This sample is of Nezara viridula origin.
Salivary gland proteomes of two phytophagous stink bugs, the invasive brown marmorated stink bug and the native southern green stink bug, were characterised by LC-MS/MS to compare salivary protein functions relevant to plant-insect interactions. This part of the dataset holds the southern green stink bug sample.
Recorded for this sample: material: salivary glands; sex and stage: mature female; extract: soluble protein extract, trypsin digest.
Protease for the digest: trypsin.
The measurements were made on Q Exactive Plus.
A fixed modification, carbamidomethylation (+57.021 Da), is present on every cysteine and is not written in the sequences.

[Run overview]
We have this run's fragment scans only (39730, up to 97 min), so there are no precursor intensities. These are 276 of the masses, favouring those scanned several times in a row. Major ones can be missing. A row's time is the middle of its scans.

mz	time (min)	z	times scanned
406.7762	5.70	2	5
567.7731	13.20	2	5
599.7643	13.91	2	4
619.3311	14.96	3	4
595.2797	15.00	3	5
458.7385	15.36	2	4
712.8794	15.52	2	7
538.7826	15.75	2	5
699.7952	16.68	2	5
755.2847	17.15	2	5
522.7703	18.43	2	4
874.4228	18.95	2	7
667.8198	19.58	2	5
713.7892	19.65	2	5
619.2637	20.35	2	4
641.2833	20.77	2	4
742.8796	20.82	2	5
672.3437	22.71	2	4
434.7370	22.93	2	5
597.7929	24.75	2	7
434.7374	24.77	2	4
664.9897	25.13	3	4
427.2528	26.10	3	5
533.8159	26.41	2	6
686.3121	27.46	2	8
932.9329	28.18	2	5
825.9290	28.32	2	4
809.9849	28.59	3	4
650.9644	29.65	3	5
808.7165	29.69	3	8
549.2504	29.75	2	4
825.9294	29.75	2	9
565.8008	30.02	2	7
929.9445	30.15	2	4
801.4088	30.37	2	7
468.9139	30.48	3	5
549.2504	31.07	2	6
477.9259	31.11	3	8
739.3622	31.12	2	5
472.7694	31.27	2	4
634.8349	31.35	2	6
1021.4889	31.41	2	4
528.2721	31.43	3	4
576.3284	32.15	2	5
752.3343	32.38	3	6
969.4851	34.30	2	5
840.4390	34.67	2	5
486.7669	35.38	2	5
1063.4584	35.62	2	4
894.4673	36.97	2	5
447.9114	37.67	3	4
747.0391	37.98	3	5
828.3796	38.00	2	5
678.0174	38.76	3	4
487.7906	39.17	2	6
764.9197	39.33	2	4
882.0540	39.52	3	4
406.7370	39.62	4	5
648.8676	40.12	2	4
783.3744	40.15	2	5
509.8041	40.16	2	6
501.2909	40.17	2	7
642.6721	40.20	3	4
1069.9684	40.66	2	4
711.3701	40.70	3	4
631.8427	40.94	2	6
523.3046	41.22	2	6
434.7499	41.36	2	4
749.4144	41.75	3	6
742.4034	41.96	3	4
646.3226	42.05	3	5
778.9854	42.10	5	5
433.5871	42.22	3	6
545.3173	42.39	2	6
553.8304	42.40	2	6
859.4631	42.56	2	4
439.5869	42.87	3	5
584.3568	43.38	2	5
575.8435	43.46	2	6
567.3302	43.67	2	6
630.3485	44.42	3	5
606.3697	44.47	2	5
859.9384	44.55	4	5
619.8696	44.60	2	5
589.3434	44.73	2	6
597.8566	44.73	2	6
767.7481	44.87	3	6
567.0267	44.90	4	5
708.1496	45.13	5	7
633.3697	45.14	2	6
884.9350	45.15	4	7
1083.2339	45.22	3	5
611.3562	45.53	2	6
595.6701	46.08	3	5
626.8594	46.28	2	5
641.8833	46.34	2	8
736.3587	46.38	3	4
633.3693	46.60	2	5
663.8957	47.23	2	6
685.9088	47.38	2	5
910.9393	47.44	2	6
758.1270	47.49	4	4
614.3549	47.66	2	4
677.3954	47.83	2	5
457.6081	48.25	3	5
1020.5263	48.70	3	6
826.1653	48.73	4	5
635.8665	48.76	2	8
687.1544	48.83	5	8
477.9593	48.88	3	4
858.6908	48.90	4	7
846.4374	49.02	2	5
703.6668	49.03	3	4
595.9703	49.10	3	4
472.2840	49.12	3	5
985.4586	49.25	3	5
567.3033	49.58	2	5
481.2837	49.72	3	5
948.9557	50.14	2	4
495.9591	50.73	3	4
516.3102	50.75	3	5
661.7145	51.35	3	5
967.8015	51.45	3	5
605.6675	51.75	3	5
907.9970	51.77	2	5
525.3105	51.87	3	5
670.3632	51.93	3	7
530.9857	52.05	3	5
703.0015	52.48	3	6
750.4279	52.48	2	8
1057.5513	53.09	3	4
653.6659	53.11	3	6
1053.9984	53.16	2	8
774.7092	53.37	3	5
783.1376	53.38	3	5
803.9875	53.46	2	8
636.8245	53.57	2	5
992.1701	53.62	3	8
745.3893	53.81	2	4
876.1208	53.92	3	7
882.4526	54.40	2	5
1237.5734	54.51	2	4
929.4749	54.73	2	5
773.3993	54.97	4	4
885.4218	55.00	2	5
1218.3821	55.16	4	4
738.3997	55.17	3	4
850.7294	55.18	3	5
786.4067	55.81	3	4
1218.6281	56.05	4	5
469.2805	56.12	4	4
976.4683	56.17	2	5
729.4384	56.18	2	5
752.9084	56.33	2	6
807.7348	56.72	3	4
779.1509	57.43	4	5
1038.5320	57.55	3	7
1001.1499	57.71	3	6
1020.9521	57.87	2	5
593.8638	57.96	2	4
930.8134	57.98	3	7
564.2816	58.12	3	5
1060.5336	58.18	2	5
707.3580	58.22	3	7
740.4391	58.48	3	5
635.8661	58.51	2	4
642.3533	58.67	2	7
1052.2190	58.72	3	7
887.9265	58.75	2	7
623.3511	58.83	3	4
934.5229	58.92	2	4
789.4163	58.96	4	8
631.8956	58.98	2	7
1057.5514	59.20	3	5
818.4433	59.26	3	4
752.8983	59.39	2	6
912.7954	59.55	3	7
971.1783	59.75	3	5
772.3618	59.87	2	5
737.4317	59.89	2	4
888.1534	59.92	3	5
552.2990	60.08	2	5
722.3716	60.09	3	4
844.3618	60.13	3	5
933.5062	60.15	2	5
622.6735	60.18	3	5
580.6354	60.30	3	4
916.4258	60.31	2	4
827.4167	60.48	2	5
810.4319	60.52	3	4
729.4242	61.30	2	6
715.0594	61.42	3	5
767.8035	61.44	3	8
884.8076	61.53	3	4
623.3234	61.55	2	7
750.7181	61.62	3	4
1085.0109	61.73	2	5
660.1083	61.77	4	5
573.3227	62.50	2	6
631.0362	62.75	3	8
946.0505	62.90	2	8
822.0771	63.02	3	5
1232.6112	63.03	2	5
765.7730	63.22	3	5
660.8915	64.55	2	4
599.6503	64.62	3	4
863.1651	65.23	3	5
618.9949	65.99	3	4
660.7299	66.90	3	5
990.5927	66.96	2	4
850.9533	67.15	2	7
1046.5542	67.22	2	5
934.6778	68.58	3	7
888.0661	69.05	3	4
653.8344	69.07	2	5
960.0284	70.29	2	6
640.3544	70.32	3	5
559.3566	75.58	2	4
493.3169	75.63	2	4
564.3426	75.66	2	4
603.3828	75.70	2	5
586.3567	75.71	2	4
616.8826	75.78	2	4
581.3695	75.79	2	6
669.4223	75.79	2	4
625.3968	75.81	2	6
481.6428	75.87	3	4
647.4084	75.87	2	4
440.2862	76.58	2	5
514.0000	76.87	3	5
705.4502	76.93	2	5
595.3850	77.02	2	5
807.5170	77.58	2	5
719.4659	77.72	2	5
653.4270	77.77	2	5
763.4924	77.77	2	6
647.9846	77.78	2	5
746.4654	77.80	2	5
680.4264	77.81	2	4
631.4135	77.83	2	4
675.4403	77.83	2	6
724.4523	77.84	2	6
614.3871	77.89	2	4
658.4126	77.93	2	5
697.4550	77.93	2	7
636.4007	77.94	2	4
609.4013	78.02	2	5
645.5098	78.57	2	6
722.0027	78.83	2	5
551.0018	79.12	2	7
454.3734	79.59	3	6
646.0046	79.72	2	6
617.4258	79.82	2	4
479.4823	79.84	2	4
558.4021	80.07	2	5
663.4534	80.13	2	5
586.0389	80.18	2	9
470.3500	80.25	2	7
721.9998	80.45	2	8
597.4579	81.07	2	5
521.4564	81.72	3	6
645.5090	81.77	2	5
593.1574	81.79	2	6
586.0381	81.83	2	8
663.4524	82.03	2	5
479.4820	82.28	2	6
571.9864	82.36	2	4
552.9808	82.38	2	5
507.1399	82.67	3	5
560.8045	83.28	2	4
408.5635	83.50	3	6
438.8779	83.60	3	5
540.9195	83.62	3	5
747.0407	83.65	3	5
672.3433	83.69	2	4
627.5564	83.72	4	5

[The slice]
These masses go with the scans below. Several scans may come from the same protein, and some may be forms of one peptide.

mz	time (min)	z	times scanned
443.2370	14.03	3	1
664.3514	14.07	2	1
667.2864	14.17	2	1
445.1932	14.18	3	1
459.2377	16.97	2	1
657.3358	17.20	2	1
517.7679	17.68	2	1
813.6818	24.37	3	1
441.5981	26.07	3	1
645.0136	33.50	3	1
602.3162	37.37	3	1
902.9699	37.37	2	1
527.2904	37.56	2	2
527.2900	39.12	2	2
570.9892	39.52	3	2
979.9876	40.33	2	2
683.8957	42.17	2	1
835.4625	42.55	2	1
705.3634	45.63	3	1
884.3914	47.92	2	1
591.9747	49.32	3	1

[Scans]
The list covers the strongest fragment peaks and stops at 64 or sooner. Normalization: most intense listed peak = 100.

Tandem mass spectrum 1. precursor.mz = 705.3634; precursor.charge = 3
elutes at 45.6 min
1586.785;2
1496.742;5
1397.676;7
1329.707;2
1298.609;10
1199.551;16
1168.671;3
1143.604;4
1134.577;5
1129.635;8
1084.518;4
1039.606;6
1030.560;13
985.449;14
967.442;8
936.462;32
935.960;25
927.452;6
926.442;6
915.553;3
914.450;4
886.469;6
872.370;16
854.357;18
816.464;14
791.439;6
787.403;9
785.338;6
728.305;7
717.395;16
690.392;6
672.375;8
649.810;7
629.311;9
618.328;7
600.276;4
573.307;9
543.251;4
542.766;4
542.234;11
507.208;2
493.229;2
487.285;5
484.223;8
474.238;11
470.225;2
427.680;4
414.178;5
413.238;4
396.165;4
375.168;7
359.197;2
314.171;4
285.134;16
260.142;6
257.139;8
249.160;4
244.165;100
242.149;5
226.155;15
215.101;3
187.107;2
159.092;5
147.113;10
Sequence: HFEQWGSIVDVVVMKDPK [99%]
Ion assignments: {"y1": 147.113, "imm. W": 159.092, "int. VD-CO": 187.107, "int. VD": 215.101, "y2-H2O": 226.155, "y2": 244.165, "a2": 257.139, "int. MK": 260.142, "b2": 285.134, "int. VDV": 314.171, "y3": 359.197, "int. MKD": 375.168, "b3-H2O": 396.165, "int. VDVV": 413.238, "b3": 414.178, "b7-H2O 2+": 427.680, "int. VMKD": 474.238, "b8-H2O 2+": 484.223, "y4": 487.285, "b8 2+": 493.229, "b4": 542.234, "b9 2+": 542.766, "b10 2+": 600.276, "y5": 618.328, "b11 2+": 649.810, "y6": 717.395, "b5": 728.305, "b6": 785.338, "y7": 816.464, "b7-H2O": 854.357, "b7": 872.370, "b16-NH3 2+": 927.452, "b16 2+": 935.960, "b16 2+ 13C": 936.462, "b8-H2O": 967.442, "b8": 985.449, "y9": 1030.560, "b9": 1084.518, "y10": 1129.635, "b10": 1199.551, "b11": 1298.609, "b12": 1397.676, "b13": 1496.742}

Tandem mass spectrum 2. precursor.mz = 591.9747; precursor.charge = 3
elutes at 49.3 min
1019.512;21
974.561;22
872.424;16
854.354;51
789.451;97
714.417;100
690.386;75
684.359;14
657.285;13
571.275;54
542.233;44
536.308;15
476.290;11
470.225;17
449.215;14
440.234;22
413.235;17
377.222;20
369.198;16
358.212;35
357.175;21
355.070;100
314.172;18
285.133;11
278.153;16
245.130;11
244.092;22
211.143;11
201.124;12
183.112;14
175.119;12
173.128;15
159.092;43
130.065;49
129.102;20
Compared with scan 1, this peptide measures about 340.17 Da lighter. The peaks in common include scan 1's b2 and b4. Moved by the same mass: that scan's y6 to 377.222 (y3 here), y7 to 476.290 (y4 here), y9 to 690.386 (y6 here), y10 to 789.451 (y7 here).
Sequence: HFEQWGSIVDVVVMK [90%]
Ion assignments: {"y1-H2O": 129.102, "imm. W": 159.092, "y2": 278.153, "b2": 285.133, "int. VDV": 314.172, "y3": 377.222, "y4": 476.290, "b4": 542.233, "y6": 690.386, "y7": 789.451, "b7-H2O": 854.354}
Probably mixed in: LDQVLNAFSTIMAGHR [z=3] - y1 175.119, b3 357.175, y3 369.198, y4 440.234, y5 571.275, y6 684.359, y9 1019.512

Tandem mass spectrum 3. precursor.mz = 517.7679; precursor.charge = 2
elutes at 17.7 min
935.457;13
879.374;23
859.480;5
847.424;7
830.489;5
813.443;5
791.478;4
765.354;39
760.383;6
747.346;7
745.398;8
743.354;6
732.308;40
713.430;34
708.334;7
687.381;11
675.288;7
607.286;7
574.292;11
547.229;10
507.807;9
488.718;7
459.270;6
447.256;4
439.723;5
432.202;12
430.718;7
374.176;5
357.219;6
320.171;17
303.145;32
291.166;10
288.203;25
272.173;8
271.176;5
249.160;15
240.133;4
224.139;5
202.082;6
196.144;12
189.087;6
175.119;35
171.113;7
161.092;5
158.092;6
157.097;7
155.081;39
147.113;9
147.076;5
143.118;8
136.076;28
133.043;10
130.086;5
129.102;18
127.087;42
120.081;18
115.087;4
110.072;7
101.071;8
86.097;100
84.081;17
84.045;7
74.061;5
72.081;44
Sequence: VGIGTCGVSGK [99%]
Ion assignments: {"imm. V": 72.081, "imm. T": 74.061, "imm. K-NH3": 84.081, "imm. L/I": 86.097, "a2": 129.102, "y1-NH3": 130.086, "imm. C(cam)": 133.043, "y1": 147.113, "b2": 157.097, "y3": 291.166, "y8-H2O 2+": 374.176, "y9-H2O 2+": 430.718, "y9 2+": 439.723, "y5": 447.256, "y6": 607.286, "y7": 708.334, "y8-H2O": 747.346, "y8": 765.354, "y10": 935.457}

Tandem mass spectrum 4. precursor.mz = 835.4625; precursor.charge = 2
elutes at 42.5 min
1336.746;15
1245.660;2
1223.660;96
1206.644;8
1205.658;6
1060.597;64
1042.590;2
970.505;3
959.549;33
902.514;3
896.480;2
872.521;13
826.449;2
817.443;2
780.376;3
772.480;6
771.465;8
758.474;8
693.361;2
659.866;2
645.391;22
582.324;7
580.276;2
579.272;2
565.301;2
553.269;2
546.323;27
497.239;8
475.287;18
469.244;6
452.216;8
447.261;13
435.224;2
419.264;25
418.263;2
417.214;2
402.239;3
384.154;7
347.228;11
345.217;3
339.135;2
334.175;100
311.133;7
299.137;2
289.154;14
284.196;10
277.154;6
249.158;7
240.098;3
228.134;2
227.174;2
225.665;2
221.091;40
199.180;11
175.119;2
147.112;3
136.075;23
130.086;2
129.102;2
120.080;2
Sequence: YGLIYTSNIVAGASIK [99%]
Ion assignments: {"y1-H2O": 129.102, "y1-NH3": 130.086, "imm. Y": 136.075, "y1": 147.112, "int. LI-CO": 199.180, "b2": 221.091, "int. LI": 227.174, "int. NI": 228.134, "int. IY-CO": 249.158, "int. IY": 277.154, "int. GLI": 284.196, "b3": 334.175, "y3": 347.228, "y4": 418.263, "a4": 419.264, "b4": 447.261, "y5": 475.287, "y6": 546.323, "y7": 645.391, "y13-H2O 2+": 659.866, "b6-H2O": 693.361, "y8": 758.474, "prec-H2O 2+": 826.449, "y9": 872.521, "y10": 959.549, "y11-H2O": 1042.590, "y11": 1060.597, "y12-H2O": 1205.658, "y12-NH3": 1206.644, "y12": 1223.660, "y13": 1336.746}

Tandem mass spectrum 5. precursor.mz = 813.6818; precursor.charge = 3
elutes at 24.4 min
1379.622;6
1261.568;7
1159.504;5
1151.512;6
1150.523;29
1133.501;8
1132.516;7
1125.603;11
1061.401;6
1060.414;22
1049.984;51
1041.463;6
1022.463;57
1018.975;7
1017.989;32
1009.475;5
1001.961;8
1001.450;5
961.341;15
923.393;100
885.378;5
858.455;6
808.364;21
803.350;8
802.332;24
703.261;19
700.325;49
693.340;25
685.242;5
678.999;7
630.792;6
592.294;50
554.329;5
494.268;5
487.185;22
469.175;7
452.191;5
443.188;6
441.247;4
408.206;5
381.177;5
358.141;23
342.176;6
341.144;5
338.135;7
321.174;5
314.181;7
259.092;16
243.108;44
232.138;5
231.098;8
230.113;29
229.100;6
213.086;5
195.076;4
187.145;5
Sequence: EEPMEESEVTQQVDDTPSSSSK [99%]
Ion assignments: {"int. PM": 229.100, "int. TQ": 230.113, "a2": 231.098, "b2": 259.092, "y3": 321.174, "b3-H2O": 338.135, "int. EPM": 358.141, "y4": 408.206, "b4-H2O": 469.175, "b4": 487.185, "y6": 592.294, "y12-H2O 2+": 630.792, "y7": 693.340, "int. PMEESE": 703.261, "y8": 808.364, "y9": 923.393, "b8": 961.341, "y10": 1022.463, "b9": 1060.414, "y11-H2O": 1132.516, "y11-NH3": 1133.501, "y11": 1150.523, "y12-NH3": 1261.568, "y13": 1379.622}

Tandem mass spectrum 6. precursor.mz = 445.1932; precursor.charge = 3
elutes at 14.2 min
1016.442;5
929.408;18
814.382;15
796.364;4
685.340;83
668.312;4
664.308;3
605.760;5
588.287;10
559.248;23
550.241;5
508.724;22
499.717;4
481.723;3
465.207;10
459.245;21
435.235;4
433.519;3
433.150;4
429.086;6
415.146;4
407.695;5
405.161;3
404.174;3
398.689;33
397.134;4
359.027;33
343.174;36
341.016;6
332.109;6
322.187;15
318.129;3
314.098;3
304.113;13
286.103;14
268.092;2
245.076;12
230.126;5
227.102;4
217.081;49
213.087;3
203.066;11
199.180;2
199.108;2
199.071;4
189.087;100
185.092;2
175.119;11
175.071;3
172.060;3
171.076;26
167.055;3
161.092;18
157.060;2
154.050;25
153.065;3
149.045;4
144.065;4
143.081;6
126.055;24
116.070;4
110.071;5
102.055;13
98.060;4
Sequence: SETSDEPEHFR [99%]
Ion assignments: {"imm. E": 102.055, "imm. H": 110.071, "int. SD-CO": 175.071, "y1": 175.119, "a2": 189.087, "b2-H2O": 199.071, "int. EP-CO": 199.108, "int. SD": 203.066, "b2": 217.081, "int. EP": 227.102, "y3 2+": 230.126, "int. DE": 245.076, "int. TSD-H2O": 286.103, "int. TSD": 304.113, "int. SDE-H2O": 314.098, "b3": 318.129, "y2": 322.187, "int. SDE": 332.109, "y5 2+": 343.174, "y6-H2O 2+": 398.689, "b4": 405.161, "y6 2+": 407.695, "y3": 459.245, "y7 2+": 465.207, "y8-H2O 2+": 499.717, "y8 2+": 508.724, "y9-H2O 2+": 550.241, "y9 2+": 559.248, "y4": 588.287, "y5-NH3": 668.312, "y5": 685.340, "y6-H2O": 796.364, "y6": 814.382, "y7": 929.408, "y8": 1016.442}

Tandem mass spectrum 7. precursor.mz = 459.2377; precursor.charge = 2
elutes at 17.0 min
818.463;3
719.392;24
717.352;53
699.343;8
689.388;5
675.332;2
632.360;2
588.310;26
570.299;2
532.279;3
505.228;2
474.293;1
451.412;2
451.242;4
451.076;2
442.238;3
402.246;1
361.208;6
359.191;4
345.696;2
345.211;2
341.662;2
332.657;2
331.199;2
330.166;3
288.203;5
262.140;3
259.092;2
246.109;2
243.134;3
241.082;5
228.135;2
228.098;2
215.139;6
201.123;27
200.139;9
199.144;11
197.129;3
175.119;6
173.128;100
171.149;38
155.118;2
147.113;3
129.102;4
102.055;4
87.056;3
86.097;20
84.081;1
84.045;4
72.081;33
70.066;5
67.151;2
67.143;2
Sequence: SLEEGNLR [80%]; else other [20%]
Ion assignments: {"imm. E-H2O": 84.045, "imm. L/I": 86.097, "imm. N": 87.056, "imm. E": 102.055, "a2": 173.128, "y1": 175.119, "int. NL-CO": 200.139, "b2": 201.123, "int. LE-CO": 215.139, "int. NL": 228.135, "int. EE-H2O": 241.082, "int. LE": 243.134, "int. EE": 259.092, "y2": 288.203, "b3": 330.166, "y3": 402.246, "y4-NH3": 442.238, "y5-H2O": 570.299, "y5": 588.310, "y6-H2O": 699.343, "y6": 717.352}
Probably mixed in: VVSSAIVDK [z=2] - y1 147.113, b2 199.144, y2 262.140, y3 361.208, y4 474.293, y6 632.360, y7 719.392, y8 818.463

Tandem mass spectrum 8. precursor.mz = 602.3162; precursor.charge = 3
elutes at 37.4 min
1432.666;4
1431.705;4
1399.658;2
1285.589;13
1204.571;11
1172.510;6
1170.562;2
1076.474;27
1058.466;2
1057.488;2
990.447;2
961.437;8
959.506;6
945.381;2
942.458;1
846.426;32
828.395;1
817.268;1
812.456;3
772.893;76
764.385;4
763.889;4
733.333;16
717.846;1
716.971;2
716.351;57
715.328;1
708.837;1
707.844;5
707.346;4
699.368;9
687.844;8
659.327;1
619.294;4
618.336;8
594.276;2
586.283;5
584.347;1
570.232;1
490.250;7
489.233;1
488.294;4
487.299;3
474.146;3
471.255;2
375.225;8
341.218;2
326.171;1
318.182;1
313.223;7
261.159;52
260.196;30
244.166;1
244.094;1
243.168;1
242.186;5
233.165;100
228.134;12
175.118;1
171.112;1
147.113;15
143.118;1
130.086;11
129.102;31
Sequence: IFIGGLKDDINEDDLK [99%]
Ion assignments: {"y1-H2O": 129.102, "y1-NH3": 130.086, "int. IG-CO": 143.118, "y1": 147.113, "int. IG": 171.112, "int. IN": 228.134, "a2": 233.165, "y2-H2O": 242.186, "y2-NH3": 243.168, "int. NE": 244.094, "y2": 260.196, "b2": 261.159, "int. FIG": 318.182, "int. IGGL": 341.218, "y3": 375.225, "b9-H2O 2+": 471.255, "int. NEDD": 474.146, "b5": 488.294, "y4": 490.250, "y10-NH3 2+": 594.276, "y5": 619.294, "y11 2+": 659.327, "y12 2+": 687.844, "b13-NH3 2+": 707.346, "y13-NH3 2+": 707.844, "y6-H2O": 715.328, "y13 2+": 716.351, "y6": 733.333, "y14-H2O 2+": 763.889, "b14-H2O 2+": 764.385, "y14 2+": 772.893, "y7-H2O": 828.395, "y7": 846.426, "b9": 959.506, "y8": 961.437, "y9-H2O": 1058.466, "y9": 1076.474, "y10": 1204.571, "y13": 1431.705}

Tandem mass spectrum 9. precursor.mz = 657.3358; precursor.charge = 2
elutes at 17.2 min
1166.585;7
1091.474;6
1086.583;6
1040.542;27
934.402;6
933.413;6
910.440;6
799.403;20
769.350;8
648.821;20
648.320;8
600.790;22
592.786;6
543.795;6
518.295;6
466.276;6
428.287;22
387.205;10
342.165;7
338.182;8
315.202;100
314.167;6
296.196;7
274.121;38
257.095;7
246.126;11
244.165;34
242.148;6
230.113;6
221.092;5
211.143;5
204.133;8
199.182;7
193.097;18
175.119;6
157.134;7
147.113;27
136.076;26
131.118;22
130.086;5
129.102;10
Sequence: ICLQGSHSINGK [98%]
Ion assignments: {"y1-H2O": 129.102, "y1-NH3": 130.086, "y1": 147.113, "y2": 204.133, "a2": 246.126, "b2": 274.121, "int. HSI": 338.182, "b3": 387.205, "y5": 518.295, "y11 2+": 600.790, "prec-H2O 2+": 648.320, "prec-NH3 2+": 648.821, "y8": 799.403, "y9-NH3": 910.440, "y10": 1040.542}

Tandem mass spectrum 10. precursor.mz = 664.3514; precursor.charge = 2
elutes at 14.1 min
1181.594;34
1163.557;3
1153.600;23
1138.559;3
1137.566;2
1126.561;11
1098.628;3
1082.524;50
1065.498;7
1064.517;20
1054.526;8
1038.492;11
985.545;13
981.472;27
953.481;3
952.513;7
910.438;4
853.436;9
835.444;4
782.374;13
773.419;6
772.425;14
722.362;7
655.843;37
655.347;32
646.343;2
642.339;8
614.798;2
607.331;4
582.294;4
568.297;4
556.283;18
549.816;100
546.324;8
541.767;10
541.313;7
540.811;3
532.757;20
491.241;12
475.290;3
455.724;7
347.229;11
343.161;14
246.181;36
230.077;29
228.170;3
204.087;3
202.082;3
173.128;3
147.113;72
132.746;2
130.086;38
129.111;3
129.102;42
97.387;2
Sequence: NDIGRPEAGATVK [99%]
Ion assignments: {"y1-H2O": 129.102, "y1-NH3": 130.086, "y1": 147.113, "a2": 202.082, "y2-H2O": 228.170, "b2": 230.077, "y2": 246.181, "b3": 343.161, "y3": 347.229, "b9 2+": 455.724, "y5": 475.290, "b10 2+": 491.241, "b11-H2O 2+": 532.757, "y11-H2O 2+": 540.811, "b11 2+": 541.767, "y6": 546.324, "y11 2+": 549.816, "b5": 556.283, "b12-H2O 2+": 582.294, "y12 2+": 607.331, "prec-H2O 2+": 655.347, "prec-NH3 2+": 655.843, "y8": 772.425, "b7": 782.374, "b9": 910.438, "a10": 953.481, "b10": 981.472, "y10": 985.545, "a11": 1054.526, "b11-H2O": 1064.517, "b11-NH3": 1065.498, "b11": 1082.524, "y11": 1098.628, "a12": 1153.600, "b12": 1181.594}

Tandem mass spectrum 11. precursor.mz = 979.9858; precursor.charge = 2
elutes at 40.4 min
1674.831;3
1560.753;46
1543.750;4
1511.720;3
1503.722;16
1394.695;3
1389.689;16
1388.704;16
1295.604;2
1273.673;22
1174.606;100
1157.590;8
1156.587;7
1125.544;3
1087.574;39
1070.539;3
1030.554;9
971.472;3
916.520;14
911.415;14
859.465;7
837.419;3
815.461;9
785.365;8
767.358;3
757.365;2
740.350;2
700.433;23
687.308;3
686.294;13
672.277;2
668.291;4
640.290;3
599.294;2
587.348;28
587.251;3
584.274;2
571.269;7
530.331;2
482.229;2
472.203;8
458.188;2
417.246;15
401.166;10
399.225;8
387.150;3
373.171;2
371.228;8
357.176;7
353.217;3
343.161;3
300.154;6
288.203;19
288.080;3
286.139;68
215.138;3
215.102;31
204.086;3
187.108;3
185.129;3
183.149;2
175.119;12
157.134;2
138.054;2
Sequence: VDALGDDVSGNTDLGLEIR [99%]
Ion assignments: {"int. AL-CO": 157.134, "y1": 175.119, "int. AL": 185.129, "a2": 187.108, "b2": 215.102, "b3": 286.139, "int. GDD": 288.080, "y2": 288.203, "int. DAL": 300.154, "int. DALG": 357.176, "a4": 371.228, "int. GDDV": 387.150, "b4": 399.225, "int. LGDD": 401.166, "y3": 417.246, "y4": 530.331, "b6": 571.269, "y5": 587.348, "b7-H2O": 668.291, "b7": 686.294, "y6": 700.433, "b8-H2O": 767.358, "b8": 785.365, "y7": 815.461, "y16 2+": 837.419, "b10-H2O": 911.415, "y8": 916.520, "prec-NH3 2+": 971.472, "y9": 1030.554, "y10-NH3": 1070.539, "y10": 1087.574, "y11-H2O": 1156.587, "y11-NH3": 1157.590, "y11": 1174.606, "y12": 1273.673, "y13": 1388.704, "y14": 1503.722, "y15": 1560.753}

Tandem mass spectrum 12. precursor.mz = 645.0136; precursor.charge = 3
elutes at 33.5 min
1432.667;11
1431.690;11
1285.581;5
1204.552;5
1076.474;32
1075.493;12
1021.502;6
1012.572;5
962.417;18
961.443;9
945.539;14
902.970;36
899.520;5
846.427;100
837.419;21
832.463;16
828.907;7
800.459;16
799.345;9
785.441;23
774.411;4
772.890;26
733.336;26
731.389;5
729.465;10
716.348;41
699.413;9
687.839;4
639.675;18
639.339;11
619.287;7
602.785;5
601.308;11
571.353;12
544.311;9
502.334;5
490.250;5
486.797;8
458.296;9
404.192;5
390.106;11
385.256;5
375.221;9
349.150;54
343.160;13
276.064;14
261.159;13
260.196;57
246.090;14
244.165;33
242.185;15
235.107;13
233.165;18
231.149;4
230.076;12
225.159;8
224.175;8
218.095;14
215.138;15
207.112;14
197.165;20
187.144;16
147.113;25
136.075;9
Relative to scan 8, the neutral mass is about 128.09 Da heavier. The peaks in common include scan 8's y7, y8, y9, y10, y12 2+, y13, y13 2+ and y14 2+.
Sequence: KIFIGGLKDDINEDDLK [99%]
Ion assignments: {"y1": 147.113, "b2-H2O": 224.175, "b2-NH3": 225.159, "int. IF-CO": 233.165, "b2": 242.185, "y2": 260.196, "int. IF": 261.159, "int. DIN": 343.160, "y3": 375.221, "b9 2+": 486.797, "y4": 490.250, "b4": 502.334, "b10 2+": 544.311, "y10 2+": 602.785, "y5": 619.287, "prec-NH3 3+": 639.339, "prec-NH3 3+ 13C": 639.675, "y12 2+": 687.839, "y13 2+": 716.348, "b7": 729.465, "y6": 733.336, "y14 2+": 772.890, "b15-NH3 2+": 828.907, "b15 2+": 837.419, "y7": 846.427, "y16 2+": 902.970, "y8": 961.443, "y9": 1076.474, "y10": 1204.552, "y13": 1431.690}
Probably mixed in: GTALAHPCNVLTQSVPIR [z=3] - y3 385.256, y5 571.353, y6 699.413, y7 800.459

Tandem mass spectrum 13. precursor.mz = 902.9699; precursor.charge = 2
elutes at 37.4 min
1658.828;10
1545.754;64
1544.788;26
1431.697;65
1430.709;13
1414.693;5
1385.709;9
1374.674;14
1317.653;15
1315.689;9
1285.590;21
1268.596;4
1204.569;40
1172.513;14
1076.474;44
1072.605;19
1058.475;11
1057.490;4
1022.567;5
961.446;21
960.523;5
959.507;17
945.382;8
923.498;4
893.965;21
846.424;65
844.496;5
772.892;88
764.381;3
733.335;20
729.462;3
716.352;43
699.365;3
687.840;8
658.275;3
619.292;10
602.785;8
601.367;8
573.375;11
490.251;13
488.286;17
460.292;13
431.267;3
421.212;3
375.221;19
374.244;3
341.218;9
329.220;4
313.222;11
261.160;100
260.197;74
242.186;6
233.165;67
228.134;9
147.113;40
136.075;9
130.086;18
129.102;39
The same neutral mass as scan 8, in a different charge state and at about the same time. Shared peaks include scan 8's y7, y8, y9, y10, y12 2+, y13, y13 2+ and y14 2+.
Sequence: IFIGGLKDDINEDDLK [99%]
Ion assignments: {"y1-H2O": 129.102, "y1-NH3": 130.086, "y1": 147.113, "int. IN": 228.134, "a2": 233.165, "y2-H2O": 242.186, "y2": 260.197, "b2": 261.160, "int. IGGL": 341.218, "b3": 374.244, "y3": 375.221, "b4": 431.267, "a5": 460.292, "b5": 488.286, "y4": 490.251, "a6": 573.375, "b6": 601.367, "y10 2+": 602.785, "y5": 619.292, "y12 2+": 687.840, "y13 2+": 716.352, "b7": 729.462, "y6": 733.335, "y14 2+": 772.892, "b8": 844.496, "y7": 846.424, "prec-H2O 2+": 893.965, "y8": 961.446, "b10": 1072.605, "y9": 1076.474, "y10": 1204.569, "b12": 1315.689, "y11": 1317.653, "y12": 1374.674, "b13": 1430.709, "y13": 1431.697, "y14": 1544.788, "b14": 1545.754, "b15": 1658.828}

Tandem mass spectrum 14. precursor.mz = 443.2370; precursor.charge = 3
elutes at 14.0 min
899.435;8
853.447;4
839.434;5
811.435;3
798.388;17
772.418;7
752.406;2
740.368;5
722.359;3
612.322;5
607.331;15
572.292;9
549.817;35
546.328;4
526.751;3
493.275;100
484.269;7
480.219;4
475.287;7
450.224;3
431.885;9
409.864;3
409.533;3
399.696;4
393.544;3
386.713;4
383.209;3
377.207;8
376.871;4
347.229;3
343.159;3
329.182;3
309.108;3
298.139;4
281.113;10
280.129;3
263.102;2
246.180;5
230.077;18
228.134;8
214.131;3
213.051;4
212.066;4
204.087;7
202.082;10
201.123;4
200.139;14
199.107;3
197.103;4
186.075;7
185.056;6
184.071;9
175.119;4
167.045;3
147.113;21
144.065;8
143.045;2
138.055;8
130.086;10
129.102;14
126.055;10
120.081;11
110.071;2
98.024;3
The same neutral mass as scan 10, at another charge and at about the same time. Recurring here: that scan's y1, y2, y3, y5, y6, y8, y11 2+ and y12 2+.
Sequence: NDIGRPEAGATVK [99%]
Ion assignments: {"y1-H2O": 129.102, "y1-NH3": 130.086, "y1": 147.113, "y4-NH3 2+": 201.123, "a2": 202.082, "b2-H2O": 212.066, "b2-NH3": 213.051, "int. GR": 214.131, "b2": 230.077, "y2": 246.180, "int. PEA-H2O": 280.129, "int. PEA": 298.139, "y7-H2O 2+": 329.182, "b3": 343.159, "y3": 347.229, "y8 2+": 386.713, "y5": 475.287, "y10-H2O 2+": 484.269, "y10 2+": 493.275, "y6": 546.328, "y11 2+": 549.817, "y12 2+": 607.331, "y8": 772.418}

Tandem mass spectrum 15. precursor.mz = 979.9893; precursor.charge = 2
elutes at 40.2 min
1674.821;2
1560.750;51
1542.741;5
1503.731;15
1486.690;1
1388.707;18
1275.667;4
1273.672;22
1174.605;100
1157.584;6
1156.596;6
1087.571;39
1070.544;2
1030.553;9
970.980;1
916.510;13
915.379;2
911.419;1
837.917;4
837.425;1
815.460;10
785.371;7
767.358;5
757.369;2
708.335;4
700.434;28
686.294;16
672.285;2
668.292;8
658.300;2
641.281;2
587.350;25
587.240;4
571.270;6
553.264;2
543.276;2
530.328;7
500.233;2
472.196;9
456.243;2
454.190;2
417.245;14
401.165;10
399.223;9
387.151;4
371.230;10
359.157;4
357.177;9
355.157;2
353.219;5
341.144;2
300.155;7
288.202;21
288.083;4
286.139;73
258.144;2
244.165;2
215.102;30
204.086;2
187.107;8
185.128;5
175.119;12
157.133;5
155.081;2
Same precursor as scan 11 and at about the same time. Shared peaks include scan 11's y9, y10, y11, y12, y13, y14, y15 and y16 2+.
Sequence: VDALGDDVSGNTDLGLEIR [99%]
Ion assignments: {"int. AL-CO": 157.133, "y1": 175.119, "int. AL": 185.128, "a2": 187.107, "b2": 215.102, "a3": 258.144, "b3": 286.139, "int. GDD": 288.083, "y2": 288.202, "int. DAL": 300.155, "int. DALG": 357.177, "int. DVSG": 359.157, "a4": 371.230, "int. GDDV": 387.151, "b4": 399.223, "int. LGDD": 401.165, "y3": 417.245, "b5": 456.243, "y4": 530.328, "a6": 543.276, "b6-H2O": 553.264, "b6": 571.270, "y5": 587.350, "a7": 658.300, "b7-H2O": 668.292, "b7": 686.294, "y6": 700.434, "a8": 757.369, "b8-H2O": 767.358, "b8": 785.371, "y7": 815.460, "y16 2+": 837.425, "b10-H2O": 911.419, "y8": 916.510, "prec-H2O 2+": 970.980, "y9": 1030.553, "y10-NH3": 1070.544, "y10": 1087.571, "y11-H2O": 1156.596, "y11-NH3": 1157.584, "y11": 1174.605, "y12": 1273.672, "y13": 1388.707, "y14-NH3": 1486.690, "y14": 1503.731, "b16": 1542.741, "y15": 1560.750}

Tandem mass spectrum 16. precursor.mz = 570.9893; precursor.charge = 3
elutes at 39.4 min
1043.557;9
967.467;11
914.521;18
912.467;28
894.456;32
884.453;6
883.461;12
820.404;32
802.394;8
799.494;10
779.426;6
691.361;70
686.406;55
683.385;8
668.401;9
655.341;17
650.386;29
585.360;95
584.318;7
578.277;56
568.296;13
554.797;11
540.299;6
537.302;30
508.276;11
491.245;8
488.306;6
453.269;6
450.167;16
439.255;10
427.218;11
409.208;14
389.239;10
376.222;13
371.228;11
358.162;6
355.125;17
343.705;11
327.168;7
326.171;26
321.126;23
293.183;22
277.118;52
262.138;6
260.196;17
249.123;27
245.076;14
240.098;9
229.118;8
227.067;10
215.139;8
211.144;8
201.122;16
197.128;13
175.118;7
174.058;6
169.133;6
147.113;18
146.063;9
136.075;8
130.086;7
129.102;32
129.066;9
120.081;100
Sequence: ESKPLIEDITPVEIK [99%]
Ion assignments: {"y1-H2O": 129.102, "y1-NH3": 130.086, "y1": 147.113, "y2": 260.196, "y5 2+": 293.183, "int. PVE": 326.171, "b3-H2O": 327.168, "y6 2+": 343.705, "int. IED": 358.162, "y3-H2O": 371.228, "y3": 389.239, "int. DITP": 427.218, "int. PVEI": 439.255, "int. PLIE": 453.269, "y4": 488.306, "b5-H2O": 537.302, "b10-H2O 2+": 554.797, "int. PLIED": 568.296, "y5": 585.360, "b6-H2O": 650.386, "b6": 668.401, "y6": 686.406, "b7-H2O": 779.426, "y7": 799.494, "b8-H2O": 894.456, "b8": 912.467, "y8": 914.521, "y9": 1043.557}

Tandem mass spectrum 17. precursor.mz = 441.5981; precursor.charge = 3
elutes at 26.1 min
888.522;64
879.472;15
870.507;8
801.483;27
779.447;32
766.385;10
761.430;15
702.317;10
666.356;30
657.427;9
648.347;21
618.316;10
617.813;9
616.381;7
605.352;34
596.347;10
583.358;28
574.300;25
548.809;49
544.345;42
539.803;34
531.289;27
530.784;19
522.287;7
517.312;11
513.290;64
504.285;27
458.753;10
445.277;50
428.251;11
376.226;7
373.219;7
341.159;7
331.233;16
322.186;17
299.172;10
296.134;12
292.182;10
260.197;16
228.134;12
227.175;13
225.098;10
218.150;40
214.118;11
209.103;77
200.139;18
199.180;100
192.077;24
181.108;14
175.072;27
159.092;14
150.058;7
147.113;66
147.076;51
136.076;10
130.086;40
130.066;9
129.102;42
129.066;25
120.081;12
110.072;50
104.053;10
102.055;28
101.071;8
Sequence: LIAHSGSLVNLAK [99%]
Ion assignments: {"imm. H": 110.072, "y1-H2O": 129.102, "y1-NH3": 130.086, "y1": 147.113, "int. AH-CO": 181.108, "a2": 199.180, "y2-H2O": 200.139, "int. AH": 209.103, "int. VN": 214.118, "y2": 218.150, "int. HS": 225.098, "b2": 227.175, "int. NL": 228.134, "int. AHS": 296.134, "int. NLA": 299.172, "int. IAH": 322.186, "y3": 331.233, "y4-NH3": 428.251, "y4": 445.277, "y10 2+": 513.290, "y11-H2O 2+": 539.803, "y5": 544.345, "y11 2+": 548.809, "y12-H2O 2+": 596.347, "y12 2+": 605.352, "b7-H2O": 648.347, "y6": 657.427, "b7": 666.356, "b8-H2O": 761.430, "b8": 779.447, "y8": 801.483, "y9-H2O": 870.507, "y9": 888.522}

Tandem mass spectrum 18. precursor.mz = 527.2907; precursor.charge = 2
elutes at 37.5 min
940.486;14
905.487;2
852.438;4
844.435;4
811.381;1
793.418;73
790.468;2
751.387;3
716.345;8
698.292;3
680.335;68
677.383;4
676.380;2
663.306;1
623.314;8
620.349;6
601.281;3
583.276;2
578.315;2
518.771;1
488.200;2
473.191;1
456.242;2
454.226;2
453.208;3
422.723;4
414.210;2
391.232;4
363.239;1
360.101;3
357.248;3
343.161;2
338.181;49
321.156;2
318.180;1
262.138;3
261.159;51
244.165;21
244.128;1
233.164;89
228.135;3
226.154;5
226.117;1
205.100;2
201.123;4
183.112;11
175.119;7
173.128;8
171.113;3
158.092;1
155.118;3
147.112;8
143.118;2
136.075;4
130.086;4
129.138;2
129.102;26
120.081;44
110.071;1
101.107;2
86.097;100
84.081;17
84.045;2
Sequence: IFIGGLDYR [65%]; else LFIGGLDYR [35%]
Ion assignments, assuming the first: {"imm. L/I": 86.097, "imm. F": 120.081, "imm. Y": 136.075, "int. IG-CO": 143.118, "y1-NH3": 158.092, "int. IG": 171.113, "y1": 175.119, "int. IGG": 228.135, "a2": 233.164, "b2": 261.159, "int. FIG": 318.180, "y2-NH3": 321.156, "y2": 338.181, "int. GGLD": 343.161, "y3": 453.208, "prec-NH3 2+": 518.771, "y5": 623.314, "y6-NH3": 663.306, "y6": 680.335, "y7": 793.418, "y8": 940.486}

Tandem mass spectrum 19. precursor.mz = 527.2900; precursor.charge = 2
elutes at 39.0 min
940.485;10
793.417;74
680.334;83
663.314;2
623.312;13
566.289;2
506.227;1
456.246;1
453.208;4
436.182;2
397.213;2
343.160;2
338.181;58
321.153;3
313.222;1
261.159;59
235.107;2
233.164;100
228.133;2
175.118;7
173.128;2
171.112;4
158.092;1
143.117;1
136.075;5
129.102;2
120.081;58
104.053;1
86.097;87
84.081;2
Sequence: IFIGGLDYR [65%]; else LFIGGLDYR [35%]
Ion assignments, assuming the first: {"imm. L/I": 86.097, "imm. F": 120.081, "imm. Y": 136.075, "int. IG-CO": 143.117, "y1-NH3": 158.092, "int. IG": 171.112, "y1": 175.118, "int. IGG": 228.133, "a2": 233.164, "b2": 261.159, "y2-NH3": 321.153, "y2": 338.181, "int. GGLD": 343.160, "y7 2+": 397.213, "y3-NH3": 436.182, "y3": 453.208, "y4": 566.289, "y5": 623.312, "y6": 680.334, "y7": 793.417, "y8": 940.485}

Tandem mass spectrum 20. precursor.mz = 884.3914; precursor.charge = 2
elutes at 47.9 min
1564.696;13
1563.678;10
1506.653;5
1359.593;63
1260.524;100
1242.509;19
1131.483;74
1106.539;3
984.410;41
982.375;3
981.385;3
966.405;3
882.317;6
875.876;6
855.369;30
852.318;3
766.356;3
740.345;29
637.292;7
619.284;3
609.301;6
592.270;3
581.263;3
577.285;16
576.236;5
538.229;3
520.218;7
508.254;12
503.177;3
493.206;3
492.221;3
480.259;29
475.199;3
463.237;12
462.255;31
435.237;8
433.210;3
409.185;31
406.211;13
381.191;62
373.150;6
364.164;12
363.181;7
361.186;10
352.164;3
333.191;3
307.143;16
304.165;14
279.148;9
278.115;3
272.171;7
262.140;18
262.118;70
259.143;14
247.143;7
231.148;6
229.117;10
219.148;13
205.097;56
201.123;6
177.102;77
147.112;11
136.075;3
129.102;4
Sequence: GFGFVEFEDYDTVDK [99%]
Ion assignments: {"y1-H2O": 129.102, "imm. Y": 136.075, "y1": 147.112, "a2": 177.102, "int. TV": 201.123, "b2": 205.097, "int. FV-CO": 219.148, "int. VE": 229.117, "int. FV": 247.143, "b3": 262.118, "y2": 262.140, "int. GFV": 304.165, "int. FGF": 352.164, "a4": 381.191, "b4": 409.185, "int. GFVE": 433.210, "y4": 462.255, "a5": 480.259, "b5": 508.254, "y5": 577.285, "a6": 609.301, "b6-H2O": 619.284, "b6": 637.292, "y6": 740.345, "b7-H2O": 766.356, "y7": 855.369, "prec-NH3 2+": 875.876, "y8-H2O": 966.405, "y8": 984.410, "y9": 1131.483, "y10-H2O": 1242.509, "y10": 1260.524, "y11": 1359.593, "b13": 1506.653, "y13": 1563.678}

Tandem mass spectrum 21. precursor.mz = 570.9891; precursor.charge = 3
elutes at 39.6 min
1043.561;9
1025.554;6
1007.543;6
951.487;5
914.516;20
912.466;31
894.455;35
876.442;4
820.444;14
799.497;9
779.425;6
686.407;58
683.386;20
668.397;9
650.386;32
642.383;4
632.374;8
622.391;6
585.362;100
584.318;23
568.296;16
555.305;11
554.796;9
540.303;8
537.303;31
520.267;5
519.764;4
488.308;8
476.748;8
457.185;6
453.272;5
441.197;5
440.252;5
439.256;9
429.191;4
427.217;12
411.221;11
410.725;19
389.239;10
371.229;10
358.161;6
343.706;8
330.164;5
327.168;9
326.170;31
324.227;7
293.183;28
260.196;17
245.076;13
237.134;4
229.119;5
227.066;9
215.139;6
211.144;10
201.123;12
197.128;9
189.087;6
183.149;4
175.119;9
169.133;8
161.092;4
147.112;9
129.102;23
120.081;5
The same precursor as scan 16 and at about the same time. Recurring here: scan 16's y4, y5, y5 2+, y6, y6 2+, y7, y8 and y9.
Sequence: ESKPLIEDITPVEIK [99%]
Ion assignments: {"y1-H2O": 129.102, "y1": 147.112, "int. PV-CO": 169.133, "int. PL-CO": 183.149, "a2": 189.087, "int. PV": 197.128, "int. DI-CO": 201.123, "int. PL": 211.144, "int. IT": 215.139, "int. ED-H2O": 227.066, "int. DI": 229.119, "int. ED": 245.076, "y2": 260.196, "y5 2+": 293.183, "int. PLI": 324.227, "int. PVE": 326.170, "b3-H2O": 327.168, "int. DIT": 330.164, "y6 2+": 343.706, "int. IED": 358.161, "y3-H2O": 371.229, "y3": 389.239, "int. DITP": 427.217, "int. PVEI": 439.256, "int. PLIE": 453.272, "y4": 488.308, "b5-H2O": 537.303, "b10-H2O 2+": 554.796, "int. PLIED": 568.296, "y5": 585.362, "b6-H2O": 650.386, "b6": 668.397, "y6": 686.407, "b7-H2O": 779.425, "y7": 799.497, "b8-H2O": 894.455, "b8": 912.466, "y8": 914.516, "b9-H2O": 1007.543, "b9": 1025.554, "y9": 1043.561}

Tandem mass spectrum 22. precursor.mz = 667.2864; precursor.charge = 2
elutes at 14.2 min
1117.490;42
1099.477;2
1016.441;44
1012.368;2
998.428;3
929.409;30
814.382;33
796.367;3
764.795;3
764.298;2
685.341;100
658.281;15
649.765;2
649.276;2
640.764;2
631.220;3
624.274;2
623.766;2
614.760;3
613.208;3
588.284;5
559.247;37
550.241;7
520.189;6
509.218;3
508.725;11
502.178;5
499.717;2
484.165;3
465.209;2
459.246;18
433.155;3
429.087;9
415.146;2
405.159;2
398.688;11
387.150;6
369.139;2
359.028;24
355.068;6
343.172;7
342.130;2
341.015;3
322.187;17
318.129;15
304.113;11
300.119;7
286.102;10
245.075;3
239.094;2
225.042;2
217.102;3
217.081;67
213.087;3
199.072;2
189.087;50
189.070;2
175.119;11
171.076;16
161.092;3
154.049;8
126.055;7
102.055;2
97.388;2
Same neutral mass as scan 6, in a different charge state and at about the same time. Recurring here: scan 6's y5, y5 2+, y6, y7, y7 2+, y8, y8 2+ and y9 2+.
Sequence: SETSDEPEHFR [99%]
Ion assignments: {"imm. E": 102.055, "y1": 175.119, "a2": 189.087, "b2-H2O": 199.072, "b2": 217.081, "int. DE": 245.075, "int. TSD-H2O": 286.102, "b3-H2O": 300.119, "int. TSD": 304.113, "b3": 318.129, "y2": 322.187, "int. DEP": 342.130, "y5 2+": 343.172, "b4-H2O": 387.150, "y6-H2O 2+": 398.688, "b4": 405.159, "int. ETSD": 433.155, "y3": 459.246, "y7 2+": 465.209, "y8-H2O 2+": 499.717, "b5-H2O": 502.178, "y8 2+": 508.725, "b5": 520.189, "y9-H2O 2+": 550.241, "y9 2+": 559.247, "y4": 588.284, "y10-H2O 2+": 614.760, "y10 2+": 623.766, "b6-H2O": 631.220, "prec-H2O 2+": 658.281, "y5": 685.341, "y6-H2O": 796.367, "y6": 814.382, "y7": 929.409, "y8-H2O": 998.428, "y8": 1016.441, "y9-H2O": 1099.477, "y9": 1117.490}

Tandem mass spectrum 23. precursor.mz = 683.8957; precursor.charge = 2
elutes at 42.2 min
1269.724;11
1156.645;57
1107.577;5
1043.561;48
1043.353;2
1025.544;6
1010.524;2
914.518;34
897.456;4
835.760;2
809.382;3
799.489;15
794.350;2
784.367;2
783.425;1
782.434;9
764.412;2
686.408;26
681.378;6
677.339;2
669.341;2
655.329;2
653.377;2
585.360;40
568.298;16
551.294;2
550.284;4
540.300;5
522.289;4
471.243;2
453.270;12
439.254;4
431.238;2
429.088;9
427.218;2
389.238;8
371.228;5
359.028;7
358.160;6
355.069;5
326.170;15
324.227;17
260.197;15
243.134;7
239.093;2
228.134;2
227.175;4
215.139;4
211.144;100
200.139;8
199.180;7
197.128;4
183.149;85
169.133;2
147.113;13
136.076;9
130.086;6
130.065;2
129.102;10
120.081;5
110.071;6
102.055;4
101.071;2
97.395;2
Against scan 21, the neutral mass is about 344.17 Da lighter. The peaks in common include scan 21's y1, y2, y3, y5, y6, y7, y8 and y9. Shifted by that mass: that scan's b6 to 324.227 (b3 here), b8 to 568.298 (b5 here), b9 to 681.378 (b6 here).
Sequence: PLIEDITPVEIK [99%]
Ion assignments: {"imm. E": 102.055, "y1-H2O": 129.102, "y1-NH3": 130.086, "y1": 147.113, "int. PV-CO": 169.133, "a2": 183.149, "int. PV": 197.128, "int. LI-CO": 199.180, "b2": 211.144, "int. IT": 215.139, "int. LI": 227.175, "int. IE": 243.134, "y2": 260.197, "b3": 324.227, "int. PVE": 326.170, "int. IED": 358.160, "y3-H2O": 371.228, "y3": 389.238, "int. DITP": 427.218, "int. PVEI": 439.254, "b4": 453.270, "int. LIED": 471.243, "y9 2+": 522.289, "a5": 540.300, "b5-H2O": 550.284, "b5": 568.298, "y5": 585.360, "b6": 681.378, "y6": 686.408, "b7-H2O": 764.412, "b7": 782.434, "y7": 799.489, "y8": 914.518, "y9-H2O": 1025.544, "y9": 1043.561, "y10": 1156.645, "y11": 1269.724}

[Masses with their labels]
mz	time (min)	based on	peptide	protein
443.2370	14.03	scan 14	NDIGRPEAGATVK	RRM domain-containing protein (A0A9P0HP84)
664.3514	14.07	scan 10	NDIGRPEAGATVK	RRM domain-containing protein (A0A9P0HP84)
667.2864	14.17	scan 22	SETSDEPEHFR	RRM domain-containing protein (A0A9P0HP84)
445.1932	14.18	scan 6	SETSDEPEHFR	RRM domain-containing protein (A0A9P0HP84)
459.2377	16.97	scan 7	SLEEGNLR (uncertain)	Nop domain-containing protein (A0A9P0GYT1), if the peptide is right
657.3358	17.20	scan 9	ICLQGSHSINGK	RRM domain-containing protein (A0A9P0HP84)
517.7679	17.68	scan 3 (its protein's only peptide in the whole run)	VGIGTCGVSGK	Complex I-49kD (A0A9P0HRG6) (rests on one peptide)
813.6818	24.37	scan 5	EEPMEESEVTQQVDDTPSSSSK	Nop domain-containing protein (A0A9P0GYT1)
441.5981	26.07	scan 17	LIAHSGSLVNLAK	Nop domain-containing protein (A0A9P0GYT1)
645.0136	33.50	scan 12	KIFIGGLKDDINEDDLK	RRM domain-containing protein (A0A9P0HP84)
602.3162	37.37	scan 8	IFIGGLKDDINEDDLK	RRM domain-containing protein (A0A9P0HP84)
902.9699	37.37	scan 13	IFIGGLKDDINEDDLK	RRM domain-containing protein (A0A9P0HP84)
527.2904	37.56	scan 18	IFIGGLDYR (I or L uncertain)	RRM domain-containing protein (A0A9P0HP84)
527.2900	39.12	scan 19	IFIGGLDYR (I or L uncertain)	RRM domain-containing protein (A0A9P0HP84)
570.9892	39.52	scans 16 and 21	ESKPLIEDITPVEIK	Nop domain-containing protein (A0A9P0GYT1)
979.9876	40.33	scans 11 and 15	VDALGDDVSGNTDLGLEIR	Nop domain-containing protein (A0A9P0GYT1)
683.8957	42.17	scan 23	PLIEDITPVEIK	Nop domain-containing protein (A0A9P0GYT1)
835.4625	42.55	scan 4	YGLIYTSNIVAGASIK	Nop domain-containing protein (A0A9P0GYT1)
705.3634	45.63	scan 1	HFEQWGSIVDVVVMKDPK	RRM domain-containing protein (A0A9P0HP84)
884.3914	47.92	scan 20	GFGFVEFEDYDTVDK	RRM domain-containing protein (A0A9P0HP84)
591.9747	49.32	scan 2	HFEQWGSIVDVVVMK	RRM domain-containing protein (A0A9P0HP84)

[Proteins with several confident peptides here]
- Scans 1, 2, 6, 8, 9, 10, 12, 13, 14, 18, 19, 20 and 22: 9 peptides of RRM domain-containing protein (NEZAVI_LOCUS13543, A0A9P0HP84). These scans cover residues 4-14, 16-24, 33-50, 93-122 and 147-173 of its 356 residues.
- Scans 4, 5, 11, 15, 16, 17, 21 and 23: 6 peptides of Nop domain-containing protein (NEZAVI_LOCUS2261, A0A9P0GYT1). These scans cover residues 298-310, 338-353, 372-390, 444-458 and 474-495 of its 540 residues. Scan 7 may belong here too.